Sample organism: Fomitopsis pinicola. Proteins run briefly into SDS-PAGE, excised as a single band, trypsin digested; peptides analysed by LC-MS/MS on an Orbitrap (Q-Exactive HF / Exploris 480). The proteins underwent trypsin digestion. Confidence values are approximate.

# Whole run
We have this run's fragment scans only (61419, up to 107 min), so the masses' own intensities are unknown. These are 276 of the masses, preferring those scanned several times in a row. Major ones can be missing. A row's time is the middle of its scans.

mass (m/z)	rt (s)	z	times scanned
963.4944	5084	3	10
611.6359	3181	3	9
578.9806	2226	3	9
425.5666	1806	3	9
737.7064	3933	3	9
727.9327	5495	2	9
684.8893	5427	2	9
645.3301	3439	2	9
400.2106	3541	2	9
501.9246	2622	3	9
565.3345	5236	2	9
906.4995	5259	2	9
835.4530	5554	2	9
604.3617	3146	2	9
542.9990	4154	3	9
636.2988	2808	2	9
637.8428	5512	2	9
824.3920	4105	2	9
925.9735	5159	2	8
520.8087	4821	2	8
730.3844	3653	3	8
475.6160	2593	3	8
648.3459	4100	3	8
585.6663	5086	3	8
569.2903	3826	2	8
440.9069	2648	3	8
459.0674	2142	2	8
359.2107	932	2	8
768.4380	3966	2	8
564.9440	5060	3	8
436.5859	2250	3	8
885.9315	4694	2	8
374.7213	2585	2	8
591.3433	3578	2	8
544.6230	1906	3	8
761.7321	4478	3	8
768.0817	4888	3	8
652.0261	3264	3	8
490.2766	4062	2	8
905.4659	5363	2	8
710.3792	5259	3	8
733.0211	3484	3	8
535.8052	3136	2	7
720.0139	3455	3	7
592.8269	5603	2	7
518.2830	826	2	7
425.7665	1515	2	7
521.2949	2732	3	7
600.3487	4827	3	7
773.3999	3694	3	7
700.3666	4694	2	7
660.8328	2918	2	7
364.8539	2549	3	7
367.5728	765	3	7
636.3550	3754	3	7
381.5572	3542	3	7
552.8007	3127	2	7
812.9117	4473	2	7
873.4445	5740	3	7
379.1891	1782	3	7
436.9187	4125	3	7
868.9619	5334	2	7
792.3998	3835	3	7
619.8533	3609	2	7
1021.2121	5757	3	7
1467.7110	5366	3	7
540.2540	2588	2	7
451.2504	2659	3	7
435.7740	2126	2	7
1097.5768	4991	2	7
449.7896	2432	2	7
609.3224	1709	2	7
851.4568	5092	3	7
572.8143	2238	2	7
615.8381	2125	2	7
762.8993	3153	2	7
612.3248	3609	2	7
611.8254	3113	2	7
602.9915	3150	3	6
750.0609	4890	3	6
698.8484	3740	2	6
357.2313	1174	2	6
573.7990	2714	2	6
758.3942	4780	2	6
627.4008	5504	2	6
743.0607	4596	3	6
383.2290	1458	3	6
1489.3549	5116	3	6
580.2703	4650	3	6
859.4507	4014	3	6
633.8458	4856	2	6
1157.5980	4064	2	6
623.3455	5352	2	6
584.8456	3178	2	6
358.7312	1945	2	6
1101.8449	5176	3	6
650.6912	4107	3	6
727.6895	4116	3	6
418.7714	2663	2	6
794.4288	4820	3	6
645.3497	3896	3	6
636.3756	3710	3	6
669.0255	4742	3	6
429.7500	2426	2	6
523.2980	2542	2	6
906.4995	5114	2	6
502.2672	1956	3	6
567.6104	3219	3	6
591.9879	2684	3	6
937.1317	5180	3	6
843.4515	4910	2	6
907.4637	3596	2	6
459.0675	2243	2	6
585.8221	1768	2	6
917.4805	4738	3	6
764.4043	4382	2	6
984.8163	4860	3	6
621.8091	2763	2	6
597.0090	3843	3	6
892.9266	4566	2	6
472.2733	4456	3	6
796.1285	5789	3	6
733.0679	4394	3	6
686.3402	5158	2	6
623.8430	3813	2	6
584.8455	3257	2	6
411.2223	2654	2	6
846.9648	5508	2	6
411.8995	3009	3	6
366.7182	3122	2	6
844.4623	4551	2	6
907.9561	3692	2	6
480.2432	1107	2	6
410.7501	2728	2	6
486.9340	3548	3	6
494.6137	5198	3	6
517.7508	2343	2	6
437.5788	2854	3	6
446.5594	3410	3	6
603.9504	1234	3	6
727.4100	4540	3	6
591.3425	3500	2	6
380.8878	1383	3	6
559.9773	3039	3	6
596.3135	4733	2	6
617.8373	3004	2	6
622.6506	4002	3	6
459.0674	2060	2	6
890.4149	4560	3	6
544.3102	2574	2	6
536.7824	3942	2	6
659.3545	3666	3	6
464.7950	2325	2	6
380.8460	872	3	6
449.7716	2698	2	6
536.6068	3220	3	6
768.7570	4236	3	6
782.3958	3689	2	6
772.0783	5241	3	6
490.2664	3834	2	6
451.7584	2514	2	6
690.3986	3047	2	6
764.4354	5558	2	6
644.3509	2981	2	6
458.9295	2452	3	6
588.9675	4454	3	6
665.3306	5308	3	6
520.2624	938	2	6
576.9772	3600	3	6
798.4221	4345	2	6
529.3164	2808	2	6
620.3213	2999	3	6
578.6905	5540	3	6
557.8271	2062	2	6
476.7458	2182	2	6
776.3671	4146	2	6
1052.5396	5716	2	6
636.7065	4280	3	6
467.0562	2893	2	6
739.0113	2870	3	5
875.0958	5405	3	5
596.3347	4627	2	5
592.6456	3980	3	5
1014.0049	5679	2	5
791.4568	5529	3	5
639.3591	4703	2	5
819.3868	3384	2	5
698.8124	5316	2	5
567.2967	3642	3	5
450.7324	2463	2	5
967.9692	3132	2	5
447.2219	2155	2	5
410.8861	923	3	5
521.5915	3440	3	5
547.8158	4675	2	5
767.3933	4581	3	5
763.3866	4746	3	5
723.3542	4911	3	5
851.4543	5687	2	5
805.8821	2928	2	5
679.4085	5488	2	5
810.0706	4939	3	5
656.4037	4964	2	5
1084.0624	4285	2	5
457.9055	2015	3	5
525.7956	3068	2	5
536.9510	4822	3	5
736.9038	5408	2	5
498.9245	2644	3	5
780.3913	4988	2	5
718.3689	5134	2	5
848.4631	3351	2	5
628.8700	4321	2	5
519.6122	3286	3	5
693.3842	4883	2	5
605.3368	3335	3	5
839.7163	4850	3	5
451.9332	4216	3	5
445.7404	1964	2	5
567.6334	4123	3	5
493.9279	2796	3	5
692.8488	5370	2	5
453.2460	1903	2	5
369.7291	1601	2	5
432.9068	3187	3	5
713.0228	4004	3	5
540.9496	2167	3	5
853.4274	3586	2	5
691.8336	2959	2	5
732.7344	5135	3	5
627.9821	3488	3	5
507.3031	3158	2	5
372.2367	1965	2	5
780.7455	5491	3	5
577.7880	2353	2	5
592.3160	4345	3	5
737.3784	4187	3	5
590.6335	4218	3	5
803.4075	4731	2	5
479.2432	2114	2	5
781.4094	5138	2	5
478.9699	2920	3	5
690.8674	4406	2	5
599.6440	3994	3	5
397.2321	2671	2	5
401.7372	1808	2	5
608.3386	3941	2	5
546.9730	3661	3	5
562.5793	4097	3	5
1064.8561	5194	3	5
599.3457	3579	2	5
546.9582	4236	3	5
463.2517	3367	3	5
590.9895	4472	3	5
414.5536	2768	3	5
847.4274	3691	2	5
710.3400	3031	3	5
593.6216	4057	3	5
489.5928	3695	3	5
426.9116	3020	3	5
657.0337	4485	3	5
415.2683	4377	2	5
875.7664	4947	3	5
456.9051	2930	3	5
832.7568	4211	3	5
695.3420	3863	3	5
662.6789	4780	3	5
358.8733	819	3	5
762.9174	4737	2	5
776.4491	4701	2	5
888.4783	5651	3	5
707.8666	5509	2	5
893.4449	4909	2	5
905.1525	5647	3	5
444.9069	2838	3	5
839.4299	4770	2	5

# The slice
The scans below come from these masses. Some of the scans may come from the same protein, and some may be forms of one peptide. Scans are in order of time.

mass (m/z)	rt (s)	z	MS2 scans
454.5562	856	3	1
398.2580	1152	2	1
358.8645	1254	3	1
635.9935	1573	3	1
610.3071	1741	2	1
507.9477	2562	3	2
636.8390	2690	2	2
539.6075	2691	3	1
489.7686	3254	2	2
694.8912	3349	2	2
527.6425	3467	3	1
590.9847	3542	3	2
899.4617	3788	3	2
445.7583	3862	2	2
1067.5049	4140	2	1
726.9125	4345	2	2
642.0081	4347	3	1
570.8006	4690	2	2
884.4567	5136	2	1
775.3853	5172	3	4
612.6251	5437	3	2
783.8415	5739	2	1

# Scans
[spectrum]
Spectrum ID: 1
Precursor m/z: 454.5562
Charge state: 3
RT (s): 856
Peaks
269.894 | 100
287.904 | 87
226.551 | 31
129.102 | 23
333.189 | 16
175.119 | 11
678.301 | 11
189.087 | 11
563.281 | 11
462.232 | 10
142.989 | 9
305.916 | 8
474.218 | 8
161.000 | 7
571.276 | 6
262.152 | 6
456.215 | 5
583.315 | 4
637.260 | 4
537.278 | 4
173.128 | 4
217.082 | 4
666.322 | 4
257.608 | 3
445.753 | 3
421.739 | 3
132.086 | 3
Top hit: SEKEPLDTEASR
Estimated confidence: secure, 99%
Protein: 5-oxoprolinase (FOMPIDRAFT_1038182, S8F3H2, Fomitopsis schrenkii)
Peak assignments:
175.119: y1
262.152: y2
333.189: y3
462.232: y4
563.281: y5
678.301: y6
217.082: b2
474.218: b4
571.276: b5
456.215: b4-18
189.087: a2

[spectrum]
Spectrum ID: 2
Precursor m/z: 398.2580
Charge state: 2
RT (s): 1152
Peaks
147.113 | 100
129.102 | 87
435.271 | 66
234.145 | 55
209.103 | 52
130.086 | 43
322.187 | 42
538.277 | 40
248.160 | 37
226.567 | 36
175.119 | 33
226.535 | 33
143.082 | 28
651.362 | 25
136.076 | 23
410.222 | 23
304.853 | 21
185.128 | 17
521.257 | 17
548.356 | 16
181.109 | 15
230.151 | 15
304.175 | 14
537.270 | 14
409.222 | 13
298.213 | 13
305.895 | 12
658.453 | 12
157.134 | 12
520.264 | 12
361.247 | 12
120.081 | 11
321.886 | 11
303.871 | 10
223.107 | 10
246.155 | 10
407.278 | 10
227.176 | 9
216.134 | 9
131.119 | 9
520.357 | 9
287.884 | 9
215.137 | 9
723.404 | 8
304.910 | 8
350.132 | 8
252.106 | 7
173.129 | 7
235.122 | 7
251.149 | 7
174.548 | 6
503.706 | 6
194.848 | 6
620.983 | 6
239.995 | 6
Top hit: HALLITK
Estimated confidence: secure, 99%
Protein: 5-oxoprolinase (FOMPIDRAFT_1038182, S8F3H2, Fomitopsis schrenkii)
Peak assignments:
147.113: y1
248.160: y2
361.247: y3
658.453: y6
209.103: b2
322.187: b3
435.271: b4
548.356: b5
129.102: y1-18
130.086: y1-17
230.151: y2-18
304.175: b3-18
181.109: a2
407.278: a4
520.357: a5
298.213: int. ALL

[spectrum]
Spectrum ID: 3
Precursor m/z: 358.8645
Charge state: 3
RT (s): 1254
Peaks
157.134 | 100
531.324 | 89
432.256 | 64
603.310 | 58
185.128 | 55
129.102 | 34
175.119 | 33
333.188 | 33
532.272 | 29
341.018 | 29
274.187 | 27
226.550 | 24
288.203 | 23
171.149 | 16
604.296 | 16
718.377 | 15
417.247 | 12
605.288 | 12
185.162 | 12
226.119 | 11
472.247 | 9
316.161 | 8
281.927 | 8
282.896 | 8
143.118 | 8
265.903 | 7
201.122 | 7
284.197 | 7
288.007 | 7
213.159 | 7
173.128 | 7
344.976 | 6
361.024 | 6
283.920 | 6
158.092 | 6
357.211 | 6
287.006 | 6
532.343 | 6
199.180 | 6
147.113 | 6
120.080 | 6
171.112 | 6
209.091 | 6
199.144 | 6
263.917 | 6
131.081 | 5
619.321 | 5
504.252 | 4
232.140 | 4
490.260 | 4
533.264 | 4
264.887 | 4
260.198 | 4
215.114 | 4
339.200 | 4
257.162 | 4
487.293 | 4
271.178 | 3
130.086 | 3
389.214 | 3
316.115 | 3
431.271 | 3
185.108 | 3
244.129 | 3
Top hit: LDKLDTDVR
Estimated confidence: probable, 90%
Protein: 5-oxoprolinase (FOMPIDRAFT_1038182, S8F3H2, Fomitopsis schrenkii)
Peak assignments:
175.119: y1
274.187: y2
389.214: y3
490.260: y4
605.288: y5
718.377: y6
357.211: b3
158.092: y1-17
257.162: y2-17
472.247: y4-18
339.200: b3-18
201.122: a2

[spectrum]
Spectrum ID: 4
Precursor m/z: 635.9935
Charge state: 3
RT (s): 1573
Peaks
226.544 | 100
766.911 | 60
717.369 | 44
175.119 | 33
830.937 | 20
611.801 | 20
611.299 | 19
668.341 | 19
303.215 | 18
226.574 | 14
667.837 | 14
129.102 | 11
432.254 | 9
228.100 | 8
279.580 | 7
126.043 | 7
Top hit: SGTQVVIPYREEDEKR
Estimated confidence: secure, 99%
Protein: NAD(P)-binding domain-containing protein (FOMPIDRAFT_1133771, S8EYY6, Fomitopsis schrenkii)
Peak assignments:
175.119: y1
303.215: y2
432.254: y3
611.299: y9^2
667.837: y10^2
717.369: y11^2
766.911: y12^2
830.937: y13^2
228.100: b3-18
611.801: y9^2 M+1
668.341: y10^2 M+1

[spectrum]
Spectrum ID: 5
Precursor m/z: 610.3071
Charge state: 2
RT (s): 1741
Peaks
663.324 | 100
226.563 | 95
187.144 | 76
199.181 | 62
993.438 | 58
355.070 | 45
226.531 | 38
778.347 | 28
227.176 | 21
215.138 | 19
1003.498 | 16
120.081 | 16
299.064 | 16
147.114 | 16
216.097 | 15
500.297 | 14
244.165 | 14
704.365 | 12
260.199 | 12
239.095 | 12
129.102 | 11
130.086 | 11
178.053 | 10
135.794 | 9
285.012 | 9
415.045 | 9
Top hit: LLSQDPNNYR
Estimated confidence: probable, 90%
Protein: 5-oxoprolinase (FOMPIDRAFT_1038182, S8F3H2, Fomitopsis schrenkii)
Peak assignments:
663.324: y5
778.347: y6
993.438: y8
227.176: b2
199.181: a2

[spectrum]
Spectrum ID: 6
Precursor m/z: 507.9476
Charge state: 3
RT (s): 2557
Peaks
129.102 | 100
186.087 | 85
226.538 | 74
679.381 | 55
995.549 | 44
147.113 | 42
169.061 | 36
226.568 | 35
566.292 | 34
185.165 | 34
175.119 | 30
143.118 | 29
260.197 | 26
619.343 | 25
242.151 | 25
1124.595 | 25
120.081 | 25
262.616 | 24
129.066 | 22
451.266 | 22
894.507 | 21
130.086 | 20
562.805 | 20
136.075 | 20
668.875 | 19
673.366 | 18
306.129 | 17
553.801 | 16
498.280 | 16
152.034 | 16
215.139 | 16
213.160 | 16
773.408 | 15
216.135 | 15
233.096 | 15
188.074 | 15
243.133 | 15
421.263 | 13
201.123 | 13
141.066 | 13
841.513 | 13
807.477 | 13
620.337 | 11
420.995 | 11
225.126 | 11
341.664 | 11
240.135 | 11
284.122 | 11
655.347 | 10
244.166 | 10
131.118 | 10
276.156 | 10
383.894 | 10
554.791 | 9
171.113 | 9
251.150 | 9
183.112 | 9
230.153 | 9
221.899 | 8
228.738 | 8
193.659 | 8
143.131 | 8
Top hit: GQVLETSKIDYIR
Estimated confidence: secure, 99%
Protein: 5-oxoprolinase (FOMPIDRAFT_1038182, S8F3H2, Fomitopsis schrenkii)
Peak assignments:
175.119: y1
451.266: y3
566.292: y4
679.381: y5
807.477: y6
894.507: y7
995.549: y8
498.280: y8^2
1124.595: y9
562.805: y9^2
619.343: y10^2
668.875: y11^2
186.087: b2
553.801: y9-18^2
169.061: b2-17
136.075: immonium Y

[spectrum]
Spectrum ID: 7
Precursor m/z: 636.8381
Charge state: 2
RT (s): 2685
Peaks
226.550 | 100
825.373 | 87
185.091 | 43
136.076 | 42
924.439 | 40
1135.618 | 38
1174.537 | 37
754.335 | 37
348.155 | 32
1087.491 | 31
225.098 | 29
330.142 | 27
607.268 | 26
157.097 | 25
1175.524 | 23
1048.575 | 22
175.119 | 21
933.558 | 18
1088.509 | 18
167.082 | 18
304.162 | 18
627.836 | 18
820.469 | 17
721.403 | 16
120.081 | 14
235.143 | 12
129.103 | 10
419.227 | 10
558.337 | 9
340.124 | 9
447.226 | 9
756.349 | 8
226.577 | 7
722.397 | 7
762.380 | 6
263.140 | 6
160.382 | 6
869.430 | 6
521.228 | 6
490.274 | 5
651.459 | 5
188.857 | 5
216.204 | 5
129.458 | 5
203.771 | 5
Top hit: HSDIVYNLVGR
Estimated confidence: secure, 99%
Protein: NAD(P)-binding domain-containing protein (FOMPIDRAFT_1133771, S8EYY6, Fomitopsis schrenkii)
Peak assignments:
175.119: y1
558.337: y5
721.403: y6
820.469: y7
933.558: y8
1048.575: y9
1135.618: y10
225.098: b2
340.124: b3
627.836: parent-18^2
136.076: immonium Y

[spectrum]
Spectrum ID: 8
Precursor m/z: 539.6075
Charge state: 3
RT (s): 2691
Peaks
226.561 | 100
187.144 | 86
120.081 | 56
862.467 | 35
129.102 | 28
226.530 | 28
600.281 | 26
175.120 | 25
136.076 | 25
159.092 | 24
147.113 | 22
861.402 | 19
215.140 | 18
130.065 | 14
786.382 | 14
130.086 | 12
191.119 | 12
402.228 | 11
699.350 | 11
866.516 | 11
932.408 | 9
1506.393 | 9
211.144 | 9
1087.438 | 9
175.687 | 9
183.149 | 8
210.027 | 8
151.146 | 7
Top hit: KKADTTWSVYFDR
Estimated confidence: probable, 90%
Protein: 5-oxoprolinase (FOMPIDRAFT_1038182, S8F3H2, Fomitopsis schrenkii)
Peak assignments:
175.120: y1
600.281: y4
699.350: y5
786.382: y6
129.102: b2^2
120.081: immonium F
136.076: immonium Y
159.092: immonium W

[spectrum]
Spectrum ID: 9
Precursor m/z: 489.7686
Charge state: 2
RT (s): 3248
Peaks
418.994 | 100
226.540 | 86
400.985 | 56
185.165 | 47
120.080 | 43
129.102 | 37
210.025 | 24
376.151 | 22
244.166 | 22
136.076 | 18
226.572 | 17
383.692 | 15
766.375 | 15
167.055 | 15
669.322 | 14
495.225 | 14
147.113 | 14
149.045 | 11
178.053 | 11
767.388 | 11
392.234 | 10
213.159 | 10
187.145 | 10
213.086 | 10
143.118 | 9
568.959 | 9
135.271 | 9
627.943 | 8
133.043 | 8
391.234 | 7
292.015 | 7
Top hit: LVPDYFPK
Estimated confidence: secure, 99%
Protein: 5-oxoprolinase (FOMPIDRAFT_1038182, S8F3H2, Fomitopsis schrenkii)
Peak assignments:
147.113: y1
244.166: y2
391.234: y3
669.322: y5
766.375: y6
383.692: y6^2
213.159: b2
129.102: y1-18
185.165: a2
376.151: int. PDY
120.080: immonium F
136.076: immonium Y

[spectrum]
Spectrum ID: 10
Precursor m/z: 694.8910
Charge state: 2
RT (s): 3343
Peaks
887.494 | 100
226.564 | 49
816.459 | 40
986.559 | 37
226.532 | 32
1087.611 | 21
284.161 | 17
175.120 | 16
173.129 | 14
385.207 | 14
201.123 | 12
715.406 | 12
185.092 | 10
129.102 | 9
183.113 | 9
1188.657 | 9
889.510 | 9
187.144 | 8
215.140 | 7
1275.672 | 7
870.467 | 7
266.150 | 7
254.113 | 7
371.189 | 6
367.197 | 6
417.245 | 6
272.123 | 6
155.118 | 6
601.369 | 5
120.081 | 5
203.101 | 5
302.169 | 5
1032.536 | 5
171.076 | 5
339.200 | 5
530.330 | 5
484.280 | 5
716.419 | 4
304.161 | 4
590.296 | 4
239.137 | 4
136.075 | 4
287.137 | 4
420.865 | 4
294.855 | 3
Top hit: LSTTVATNALLER
Estimated confidence: secure, 99%
Protein: 5-oxoprolinase (FOMPIDRAFT_1038182, S8F3H2, Fomitopsis schrenkii)
Peak assignments:
175.120: y1
304.161: y2
417.245: y3
530.330: y4
601.369: y5
715.406: y6
816.459: y7
887.494: y8
986.559: y9
1087.611: y10
1188.657: y11
201.123: b2
302.169: b3
287.137: y2-17
870.467: y8-17
183.113: b2-18
284.161: b3-18
385.207: b4-18
484.280: b5-18
173.129: a2
185.092: int. TT-18
203.101: int. TT

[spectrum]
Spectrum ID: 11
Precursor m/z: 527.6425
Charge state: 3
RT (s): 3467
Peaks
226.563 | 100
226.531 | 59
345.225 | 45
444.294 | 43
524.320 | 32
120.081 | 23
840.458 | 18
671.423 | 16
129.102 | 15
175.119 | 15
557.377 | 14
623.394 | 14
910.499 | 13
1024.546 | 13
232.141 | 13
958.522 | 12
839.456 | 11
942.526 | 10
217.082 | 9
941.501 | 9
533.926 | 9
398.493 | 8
Top hit: KGGPLAVTDANLVLGR
Estimated confidence: secure, 99%
Protein: 5-oxoprolinase (FOMPIDRAFT_1038182, S8F3H2, Fomitopsis schrenkii)
Peak assignments:
175.119: y1
232.141: y2
345.225: y3
444.294: y4
557.377: y5
671.423: y6
958.522: y9
524.320: b6
623.394: b7
839.456: b9
910.499: b10
1024.546: b11
840.458: y8-17
941.501: y9-17
217.082: int. TD

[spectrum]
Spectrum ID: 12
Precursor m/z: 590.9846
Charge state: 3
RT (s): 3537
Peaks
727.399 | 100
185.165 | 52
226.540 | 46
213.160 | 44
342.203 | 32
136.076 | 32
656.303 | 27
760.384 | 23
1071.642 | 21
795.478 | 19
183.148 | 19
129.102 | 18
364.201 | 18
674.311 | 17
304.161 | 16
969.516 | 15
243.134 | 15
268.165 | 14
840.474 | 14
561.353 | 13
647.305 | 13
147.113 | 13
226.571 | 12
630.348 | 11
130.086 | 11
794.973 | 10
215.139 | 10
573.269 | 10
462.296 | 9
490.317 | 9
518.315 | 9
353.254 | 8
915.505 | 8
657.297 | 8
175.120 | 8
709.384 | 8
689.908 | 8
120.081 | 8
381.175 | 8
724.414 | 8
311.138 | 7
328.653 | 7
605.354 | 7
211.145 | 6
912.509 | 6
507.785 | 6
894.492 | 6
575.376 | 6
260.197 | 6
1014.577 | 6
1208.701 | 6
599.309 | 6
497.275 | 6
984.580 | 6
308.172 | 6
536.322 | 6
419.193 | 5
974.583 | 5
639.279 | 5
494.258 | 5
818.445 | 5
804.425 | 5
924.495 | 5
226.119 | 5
Top hit: RPPPLYSTVLEVDER
Estimated confidence: secure, 99%
Protein: 5-oxoprolinase (FOMPIDRAFT_1038182, S8F3H2, Fomitopsis schrenkii)
Peak assignments:
175.120: y1
304.161: y2
419.193: y3
647.305: y5
760.384: y6
561.353: b5
724.414: b6
912.509: b8
894.492: b8-18
497.275: b9-18^2
136.076: immonium Y

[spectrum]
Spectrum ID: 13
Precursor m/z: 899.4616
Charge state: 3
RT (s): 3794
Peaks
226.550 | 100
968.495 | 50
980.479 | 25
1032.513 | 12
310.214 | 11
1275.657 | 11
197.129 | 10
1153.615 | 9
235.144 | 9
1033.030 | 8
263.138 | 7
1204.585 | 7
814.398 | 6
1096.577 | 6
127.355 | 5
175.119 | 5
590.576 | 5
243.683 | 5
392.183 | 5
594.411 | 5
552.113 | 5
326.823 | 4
Top hit: VYELQQPSSTFYTPENRPTLVAR
Estimated confidence: probable, 90%
Protein: 5-oxoprolinase (FOMPIDRAFT_1038182, S8F3H2, Fomitopsis schrenkii)
Peak assignments:
175.119: y1
968.495: y17^2
1096.577: y19^2
263.138: b2
392.183: b3
1032.513: b9
235.144: a2

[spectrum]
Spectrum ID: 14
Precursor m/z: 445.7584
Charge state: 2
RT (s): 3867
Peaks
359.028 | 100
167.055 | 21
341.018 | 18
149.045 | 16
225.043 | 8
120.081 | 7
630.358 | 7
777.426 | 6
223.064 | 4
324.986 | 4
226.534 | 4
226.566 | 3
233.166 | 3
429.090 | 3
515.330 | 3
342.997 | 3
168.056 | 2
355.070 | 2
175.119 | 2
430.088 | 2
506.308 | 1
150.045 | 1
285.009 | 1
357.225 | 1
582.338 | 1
Top hit: IFDLNIR
Estimated confidence: probable, 90%
Protein: 5-oxoprolinase (FOMPIDRAFT_1038182, S8F3H2, Fomitopsis schrenkii)
Peak assignments:
175.119: y1
515.330: y4
630.358: y5
777.426: y6
233.166: a2
120.081: immonium F

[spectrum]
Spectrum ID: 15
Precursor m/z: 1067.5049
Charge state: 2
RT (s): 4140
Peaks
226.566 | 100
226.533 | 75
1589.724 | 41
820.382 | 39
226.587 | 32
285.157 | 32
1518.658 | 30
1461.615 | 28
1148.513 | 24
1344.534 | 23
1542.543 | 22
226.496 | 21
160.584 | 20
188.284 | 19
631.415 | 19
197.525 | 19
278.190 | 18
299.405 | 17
Top hit: NGLFLAGPESAGAEPGPAC[Carbamidomethyl]YR
Estimated confidence: probable, 90%
Protein: 5-oxoprolinase (FOMPIDRAFT_1038182, S8F3H2, Fomitopsis schrenkii)
Peak assignments:
820.382: y7
1148.513: y11
1461.615: y14
1518.658: y15
1589.724: y16
285.157: b3

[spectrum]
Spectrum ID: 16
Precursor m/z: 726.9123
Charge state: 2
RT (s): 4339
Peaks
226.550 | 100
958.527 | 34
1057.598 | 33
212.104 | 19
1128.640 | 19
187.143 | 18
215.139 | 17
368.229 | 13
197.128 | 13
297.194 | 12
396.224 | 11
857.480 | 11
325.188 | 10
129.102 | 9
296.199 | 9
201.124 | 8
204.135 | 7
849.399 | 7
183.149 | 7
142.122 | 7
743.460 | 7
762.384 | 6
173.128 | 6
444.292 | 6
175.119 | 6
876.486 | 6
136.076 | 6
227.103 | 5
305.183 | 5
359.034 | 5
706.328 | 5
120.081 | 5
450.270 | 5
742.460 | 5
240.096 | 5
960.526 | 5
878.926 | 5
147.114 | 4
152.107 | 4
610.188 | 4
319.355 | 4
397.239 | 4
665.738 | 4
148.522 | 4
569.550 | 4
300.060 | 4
Against scan 11, the neutral mass is about 128.10 Da lighter. Shared peaks include scan 11's y1, y4 and y9. Shifted by that mass: scan 11's b6 to 396.224 (b5 here).
Top hit: GGPLAVTDANLVLGR
Estimated confidence: secure, 99%
Protein: 5-oxoprolinase (FOMPIDRAFT_1038182, S8F3H2, Fomitopsis schrenkii)
Peak assignments:
175.119: y1
444.292: y4
742.460: y7
857.480: y8
958.527: y9
1057.598: y10
1128.640: y11
212.104: b3
325.188: b4
396.224: b5
297.194: a4
368.229: a5

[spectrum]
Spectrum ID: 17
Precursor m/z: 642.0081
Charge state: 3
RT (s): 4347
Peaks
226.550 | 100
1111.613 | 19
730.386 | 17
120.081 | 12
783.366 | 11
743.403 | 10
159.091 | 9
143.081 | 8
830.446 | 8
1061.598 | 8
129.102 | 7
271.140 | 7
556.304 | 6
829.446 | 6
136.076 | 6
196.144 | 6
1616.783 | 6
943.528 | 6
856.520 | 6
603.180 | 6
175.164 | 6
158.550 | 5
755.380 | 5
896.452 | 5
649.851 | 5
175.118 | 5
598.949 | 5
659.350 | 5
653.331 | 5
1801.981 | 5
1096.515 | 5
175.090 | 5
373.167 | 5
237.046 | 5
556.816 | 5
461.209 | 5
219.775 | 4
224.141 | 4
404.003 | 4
Top hit: AAQAVWWPALSPDEVKR
Estimated confidence: probable, 90%
Protein: NAD(P)-binding domain-containing protein (FOMPIDRAFT_1133771, S8EYY6, Fomitopsis schrenkii)
Peak assignments:
175.118: y1
743.403: y6
830.446: y7
943.528: y8
1111.613: y10
556.304: y10^2
143.081: b2
271.140: b3
159.091: immonium W

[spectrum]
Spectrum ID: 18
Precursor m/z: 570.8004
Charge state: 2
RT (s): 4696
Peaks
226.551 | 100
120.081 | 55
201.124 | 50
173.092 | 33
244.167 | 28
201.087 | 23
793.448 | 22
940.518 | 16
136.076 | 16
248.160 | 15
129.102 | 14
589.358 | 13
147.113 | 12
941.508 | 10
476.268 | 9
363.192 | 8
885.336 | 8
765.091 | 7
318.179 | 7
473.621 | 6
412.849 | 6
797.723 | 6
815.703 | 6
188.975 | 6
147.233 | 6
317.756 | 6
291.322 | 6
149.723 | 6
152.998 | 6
Top hit: AEFGFLLDTK
Estimated confidence: secure, 99%
Protein: 5-oxoprolinase (FOMPIDRAFT_1038182, S8F3H2, Fomitopsis schrenkii)
Peak assignments:
147.113: y1
248.160: y2
363.192: y3
476.268: y4
589.358: y5
793.448: y7
940.518: y8
201.087: b2
129.102: y1-18
173.092: a2
120.081: immonium F

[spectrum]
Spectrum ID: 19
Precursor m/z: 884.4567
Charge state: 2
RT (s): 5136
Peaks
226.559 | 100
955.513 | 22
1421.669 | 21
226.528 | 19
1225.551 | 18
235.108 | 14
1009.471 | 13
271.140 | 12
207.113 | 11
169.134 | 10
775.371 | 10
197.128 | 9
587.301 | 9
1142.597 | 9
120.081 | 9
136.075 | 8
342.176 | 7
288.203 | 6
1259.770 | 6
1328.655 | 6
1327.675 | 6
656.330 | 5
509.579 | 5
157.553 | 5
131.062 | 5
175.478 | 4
Compared with scan 17, the neutral mass is about 156.10 Da lighter. The peaks in common include scan 17's b3. Moved by the same mass: that scan's y6 to 587.301 (y5 here), y10 to 955.513 (y9 here).
Top hit: AAQAVWWPALSPDEVK
Estimated confidence: probable, 90%
Protein: NAD(P)-binding domain-containing protein (FOMPIDRAFT_1133771, S8EYY6, Fomitopsis schrenkii)
Peak assignments:
587.301: y5
955.513: y9
1327.675: y11
271.140: b3
342.176: b4
656.330: y6-18

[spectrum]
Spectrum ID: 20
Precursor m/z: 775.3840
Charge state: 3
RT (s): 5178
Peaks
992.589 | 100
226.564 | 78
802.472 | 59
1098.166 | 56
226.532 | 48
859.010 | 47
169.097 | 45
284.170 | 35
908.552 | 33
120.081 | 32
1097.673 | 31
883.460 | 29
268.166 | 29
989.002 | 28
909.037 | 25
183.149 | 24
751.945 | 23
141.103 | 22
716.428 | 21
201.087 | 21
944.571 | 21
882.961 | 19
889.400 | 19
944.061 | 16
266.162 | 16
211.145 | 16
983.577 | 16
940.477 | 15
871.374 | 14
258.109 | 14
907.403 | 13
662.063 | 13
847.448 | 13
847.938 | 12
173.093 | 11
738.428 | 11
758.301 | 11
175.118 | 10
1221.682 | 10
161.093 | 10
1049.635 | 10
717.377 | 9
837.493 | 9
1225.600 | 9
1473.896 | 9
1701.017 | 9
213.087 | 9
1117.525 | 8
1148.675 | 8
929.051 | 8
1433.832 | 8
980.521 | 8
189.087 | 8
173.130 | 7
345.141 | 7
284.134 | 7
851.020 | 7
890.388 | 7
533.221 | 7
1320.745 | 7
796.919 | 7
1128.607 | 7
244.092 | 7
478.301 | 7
Top hit: EAFPDATIVRPPIMFGYEDR
Estimated confidence: probable, 90%
Protein: NAD(P)-binding domain-containing protein (FOMPIDRAFT_1133771, S8EYY6, Fomitopsis schrenkii)
Peak assignments:
175.118: y1
796.919: y13^2
847.448: y14^2
882.961: y15^2
940.477: y16^2
989.002: y17^2
201.087: b2
173.093: a2
120.081: immonium F
883.460: y15^2 M+1

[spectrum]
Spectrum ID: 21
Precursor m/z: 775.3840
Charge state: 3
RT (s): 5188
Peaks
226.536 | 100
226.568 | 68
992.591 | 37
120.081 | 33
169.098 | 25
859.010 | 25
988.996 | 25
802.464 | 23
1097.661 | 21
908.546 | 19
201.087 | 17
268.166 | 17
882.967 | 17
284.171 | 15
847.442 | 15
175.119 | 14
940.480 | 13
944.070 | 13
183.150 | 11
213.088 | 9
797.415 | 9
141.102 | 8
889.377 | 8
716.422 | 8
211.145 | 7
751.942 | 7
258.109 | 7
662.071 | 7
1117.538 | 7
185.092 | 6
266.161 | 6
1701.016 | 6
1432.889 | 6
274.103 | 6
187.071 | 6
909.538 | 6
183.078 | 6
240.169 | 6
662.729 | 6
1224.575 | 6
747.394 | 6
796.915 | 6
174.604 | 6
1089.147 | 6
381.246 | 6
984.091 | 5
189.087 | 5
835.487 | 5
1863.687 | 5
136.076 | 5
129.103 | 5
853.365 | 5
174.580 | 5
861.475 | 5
The same precursor as scan 20 and at about the same time. The peaks in common include that scan's b2, y1, y13^2, y14^2, y15^2, y16^2 and y17^2.
Top hit: EAFPDATIVRPPIMFGYEDR
Estimated confidence: probable, 90%
Protein: NAD(P)-binding domain-containing protein (FOMPIDRAFT_1133771, S8EYY6, Fomitopsis schrenkii)
Peak assignments:
175.119: y1
1224.575: y10
796.915: y13^2
847.442: y14^2
882.967: y15^2
940.480: y16^2
988.996: y17^2
201.087: b2
183.078: b2-18
120.081: immonium F
136.076: immonium Y
797.415: y13^2 M+1

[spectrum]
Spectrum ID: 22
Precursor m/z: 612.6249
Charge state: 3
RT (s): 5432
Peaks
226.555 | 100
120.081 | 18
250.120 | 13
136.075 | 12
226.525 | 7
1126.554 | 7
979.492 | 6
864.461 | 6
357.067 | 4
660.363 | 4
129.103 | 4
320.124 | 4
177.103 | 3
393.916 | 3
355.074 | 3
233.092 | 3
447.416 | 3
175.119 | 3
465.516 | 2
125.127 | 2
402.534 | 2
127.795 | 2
Top hit: NYLDGFFDGFDEKLR
Estimated confidence: probable, 90%
Protein: 5-oxoprolinase (FOMPIDRAFT_1038182, S8F3H2, Fomitopsis schrenkii)
Peak assignments:
175.119: y1
660.363: y5
864.461: y7
979.492: y8
1126.554: y9
250.120: a2
320.124: int. DGF
120.081: immonium F
136.075: immonium Y

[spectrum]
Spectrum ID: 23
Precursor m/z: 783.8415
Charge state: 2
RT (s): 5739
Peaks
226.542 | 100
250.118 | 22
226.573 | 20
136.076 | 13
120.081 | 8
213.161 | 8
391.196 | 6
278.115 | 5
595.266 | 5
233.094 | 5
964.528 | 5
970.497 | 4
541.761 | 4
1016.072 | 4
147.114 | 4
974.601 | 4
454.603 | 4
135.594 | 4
Top hit: NYLDGFFDGFDEK
Estimated confidence: probable, 90%
Protein: 5-oxoprolinase (FOMPIDRAFT_1038182, S8F3H2, Fomitopsis schrenkii)
Peak assignments:
147.114: y1
595.266: y5
278.115: b2
391.196: b3
250.118: a2
120.081: immonium F
136.076: immonium Y

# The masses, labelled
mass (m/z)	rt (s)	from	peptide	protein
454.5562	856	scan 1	SEKEPLDTEASR	5-oxoprolinase (S8F3H2)
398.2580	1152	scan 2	HALLITK	5-oxoprolinase (S8F3H2)
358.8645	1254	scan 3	LDKLDTDVR	5-oxoprolinase (S8F3H2)
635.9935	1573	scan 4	SGTQVVIPYREEDEKR	NAD(P)-binding domain-containing protein (S8EYY6)
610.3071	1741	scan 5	LLSQDPNNYR	5-oxoprolinase (S8F3H2)
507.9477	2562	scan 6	GQVLETSKIDYIR	5-oxoprolinase (S8F3H2)
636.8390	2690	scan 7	HSDIVYNLVGR	NAD(P)-binding domain-containing protein (S8EYY6)
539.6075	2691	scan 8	KKADTTWSVYFDR	5-oxoprolinase (S8F3H2)
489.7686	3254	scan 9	LVPDYFPK	5-oxoprolinase (S8F3H2)
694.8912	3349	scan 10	LSTTVATNALLER	5-oxoprolinase (S8F3H2)
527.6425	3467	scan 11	KGGPLAVTDANLVLGR	5-oxoprolinase (S8F3H2)
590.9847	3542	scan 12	RPPPLYSTVLEVDER	5-oxoprolinase (S8F3H2)
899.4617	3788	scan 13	VYELQQPSSTFYTPENRPTLVAR	5-oxoprolinase (S8F3H2)
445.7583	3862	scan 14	IFDLNIR	5-oxoprolinase (S8F3H2)
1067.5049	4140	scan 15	NGLFLAGPESAGAEPGPAC[Carbamidomethyl]YR	5-oxoprolinase (S8F3H2)
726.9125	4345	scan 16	GGPLAVTDANLVLGR	5-oxoprolinase (S8F3H2)
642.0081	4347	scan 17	AAQAVWWPALSPDEVKR	NAD(P)-binding domain-containing protein (S8EYY6)
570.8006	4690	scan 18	AEFGFLLDTK	5-oxoprolinase (S8F3H2)
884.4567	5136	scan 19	AAQAVWWPALSPDEVK	NAD(P)-binding domain-containing protein (S8EYY6)
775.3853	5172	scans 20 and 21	EAFPDATIVRPPIMFGYEDR	NAD(P)-binding domain-containing protein (S8EYY6)
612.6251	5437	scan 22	NYLDGFFDGFDEKLR	5-oxoprolinase (S8F3H2)
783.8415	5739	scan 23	NYLDGFFDGFDEK	5-oxoprolinase (S8F3H2)

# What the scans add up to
- Scans 1, 2, 3, 5, 6, 8, 9, 10, 11, 12, 13, 14, 15, 16, 18, 22 and 23: 17 peptides of 5-oxoprolinase (FOMPIDRAFT_1038182, S8F3H2, Fomitopsis schrenkii). These scans cover residues 41-50, 72-97, 102-108, 124-145, 286-300, 408-452, 457-468, 566-597, 652-661 and 699-711 of its 765 residues.
- Scans 4, 7, 17, 19, 20 and 21: 5 peptides of NAD(P)-binding domain-containing protein (FOMPIDRAFT_1133771, S8EYY6, Fomitopsis schrenkii). These scans cover residues 71-86, 116-126, 187-206 and 294-310 of its 373 residues.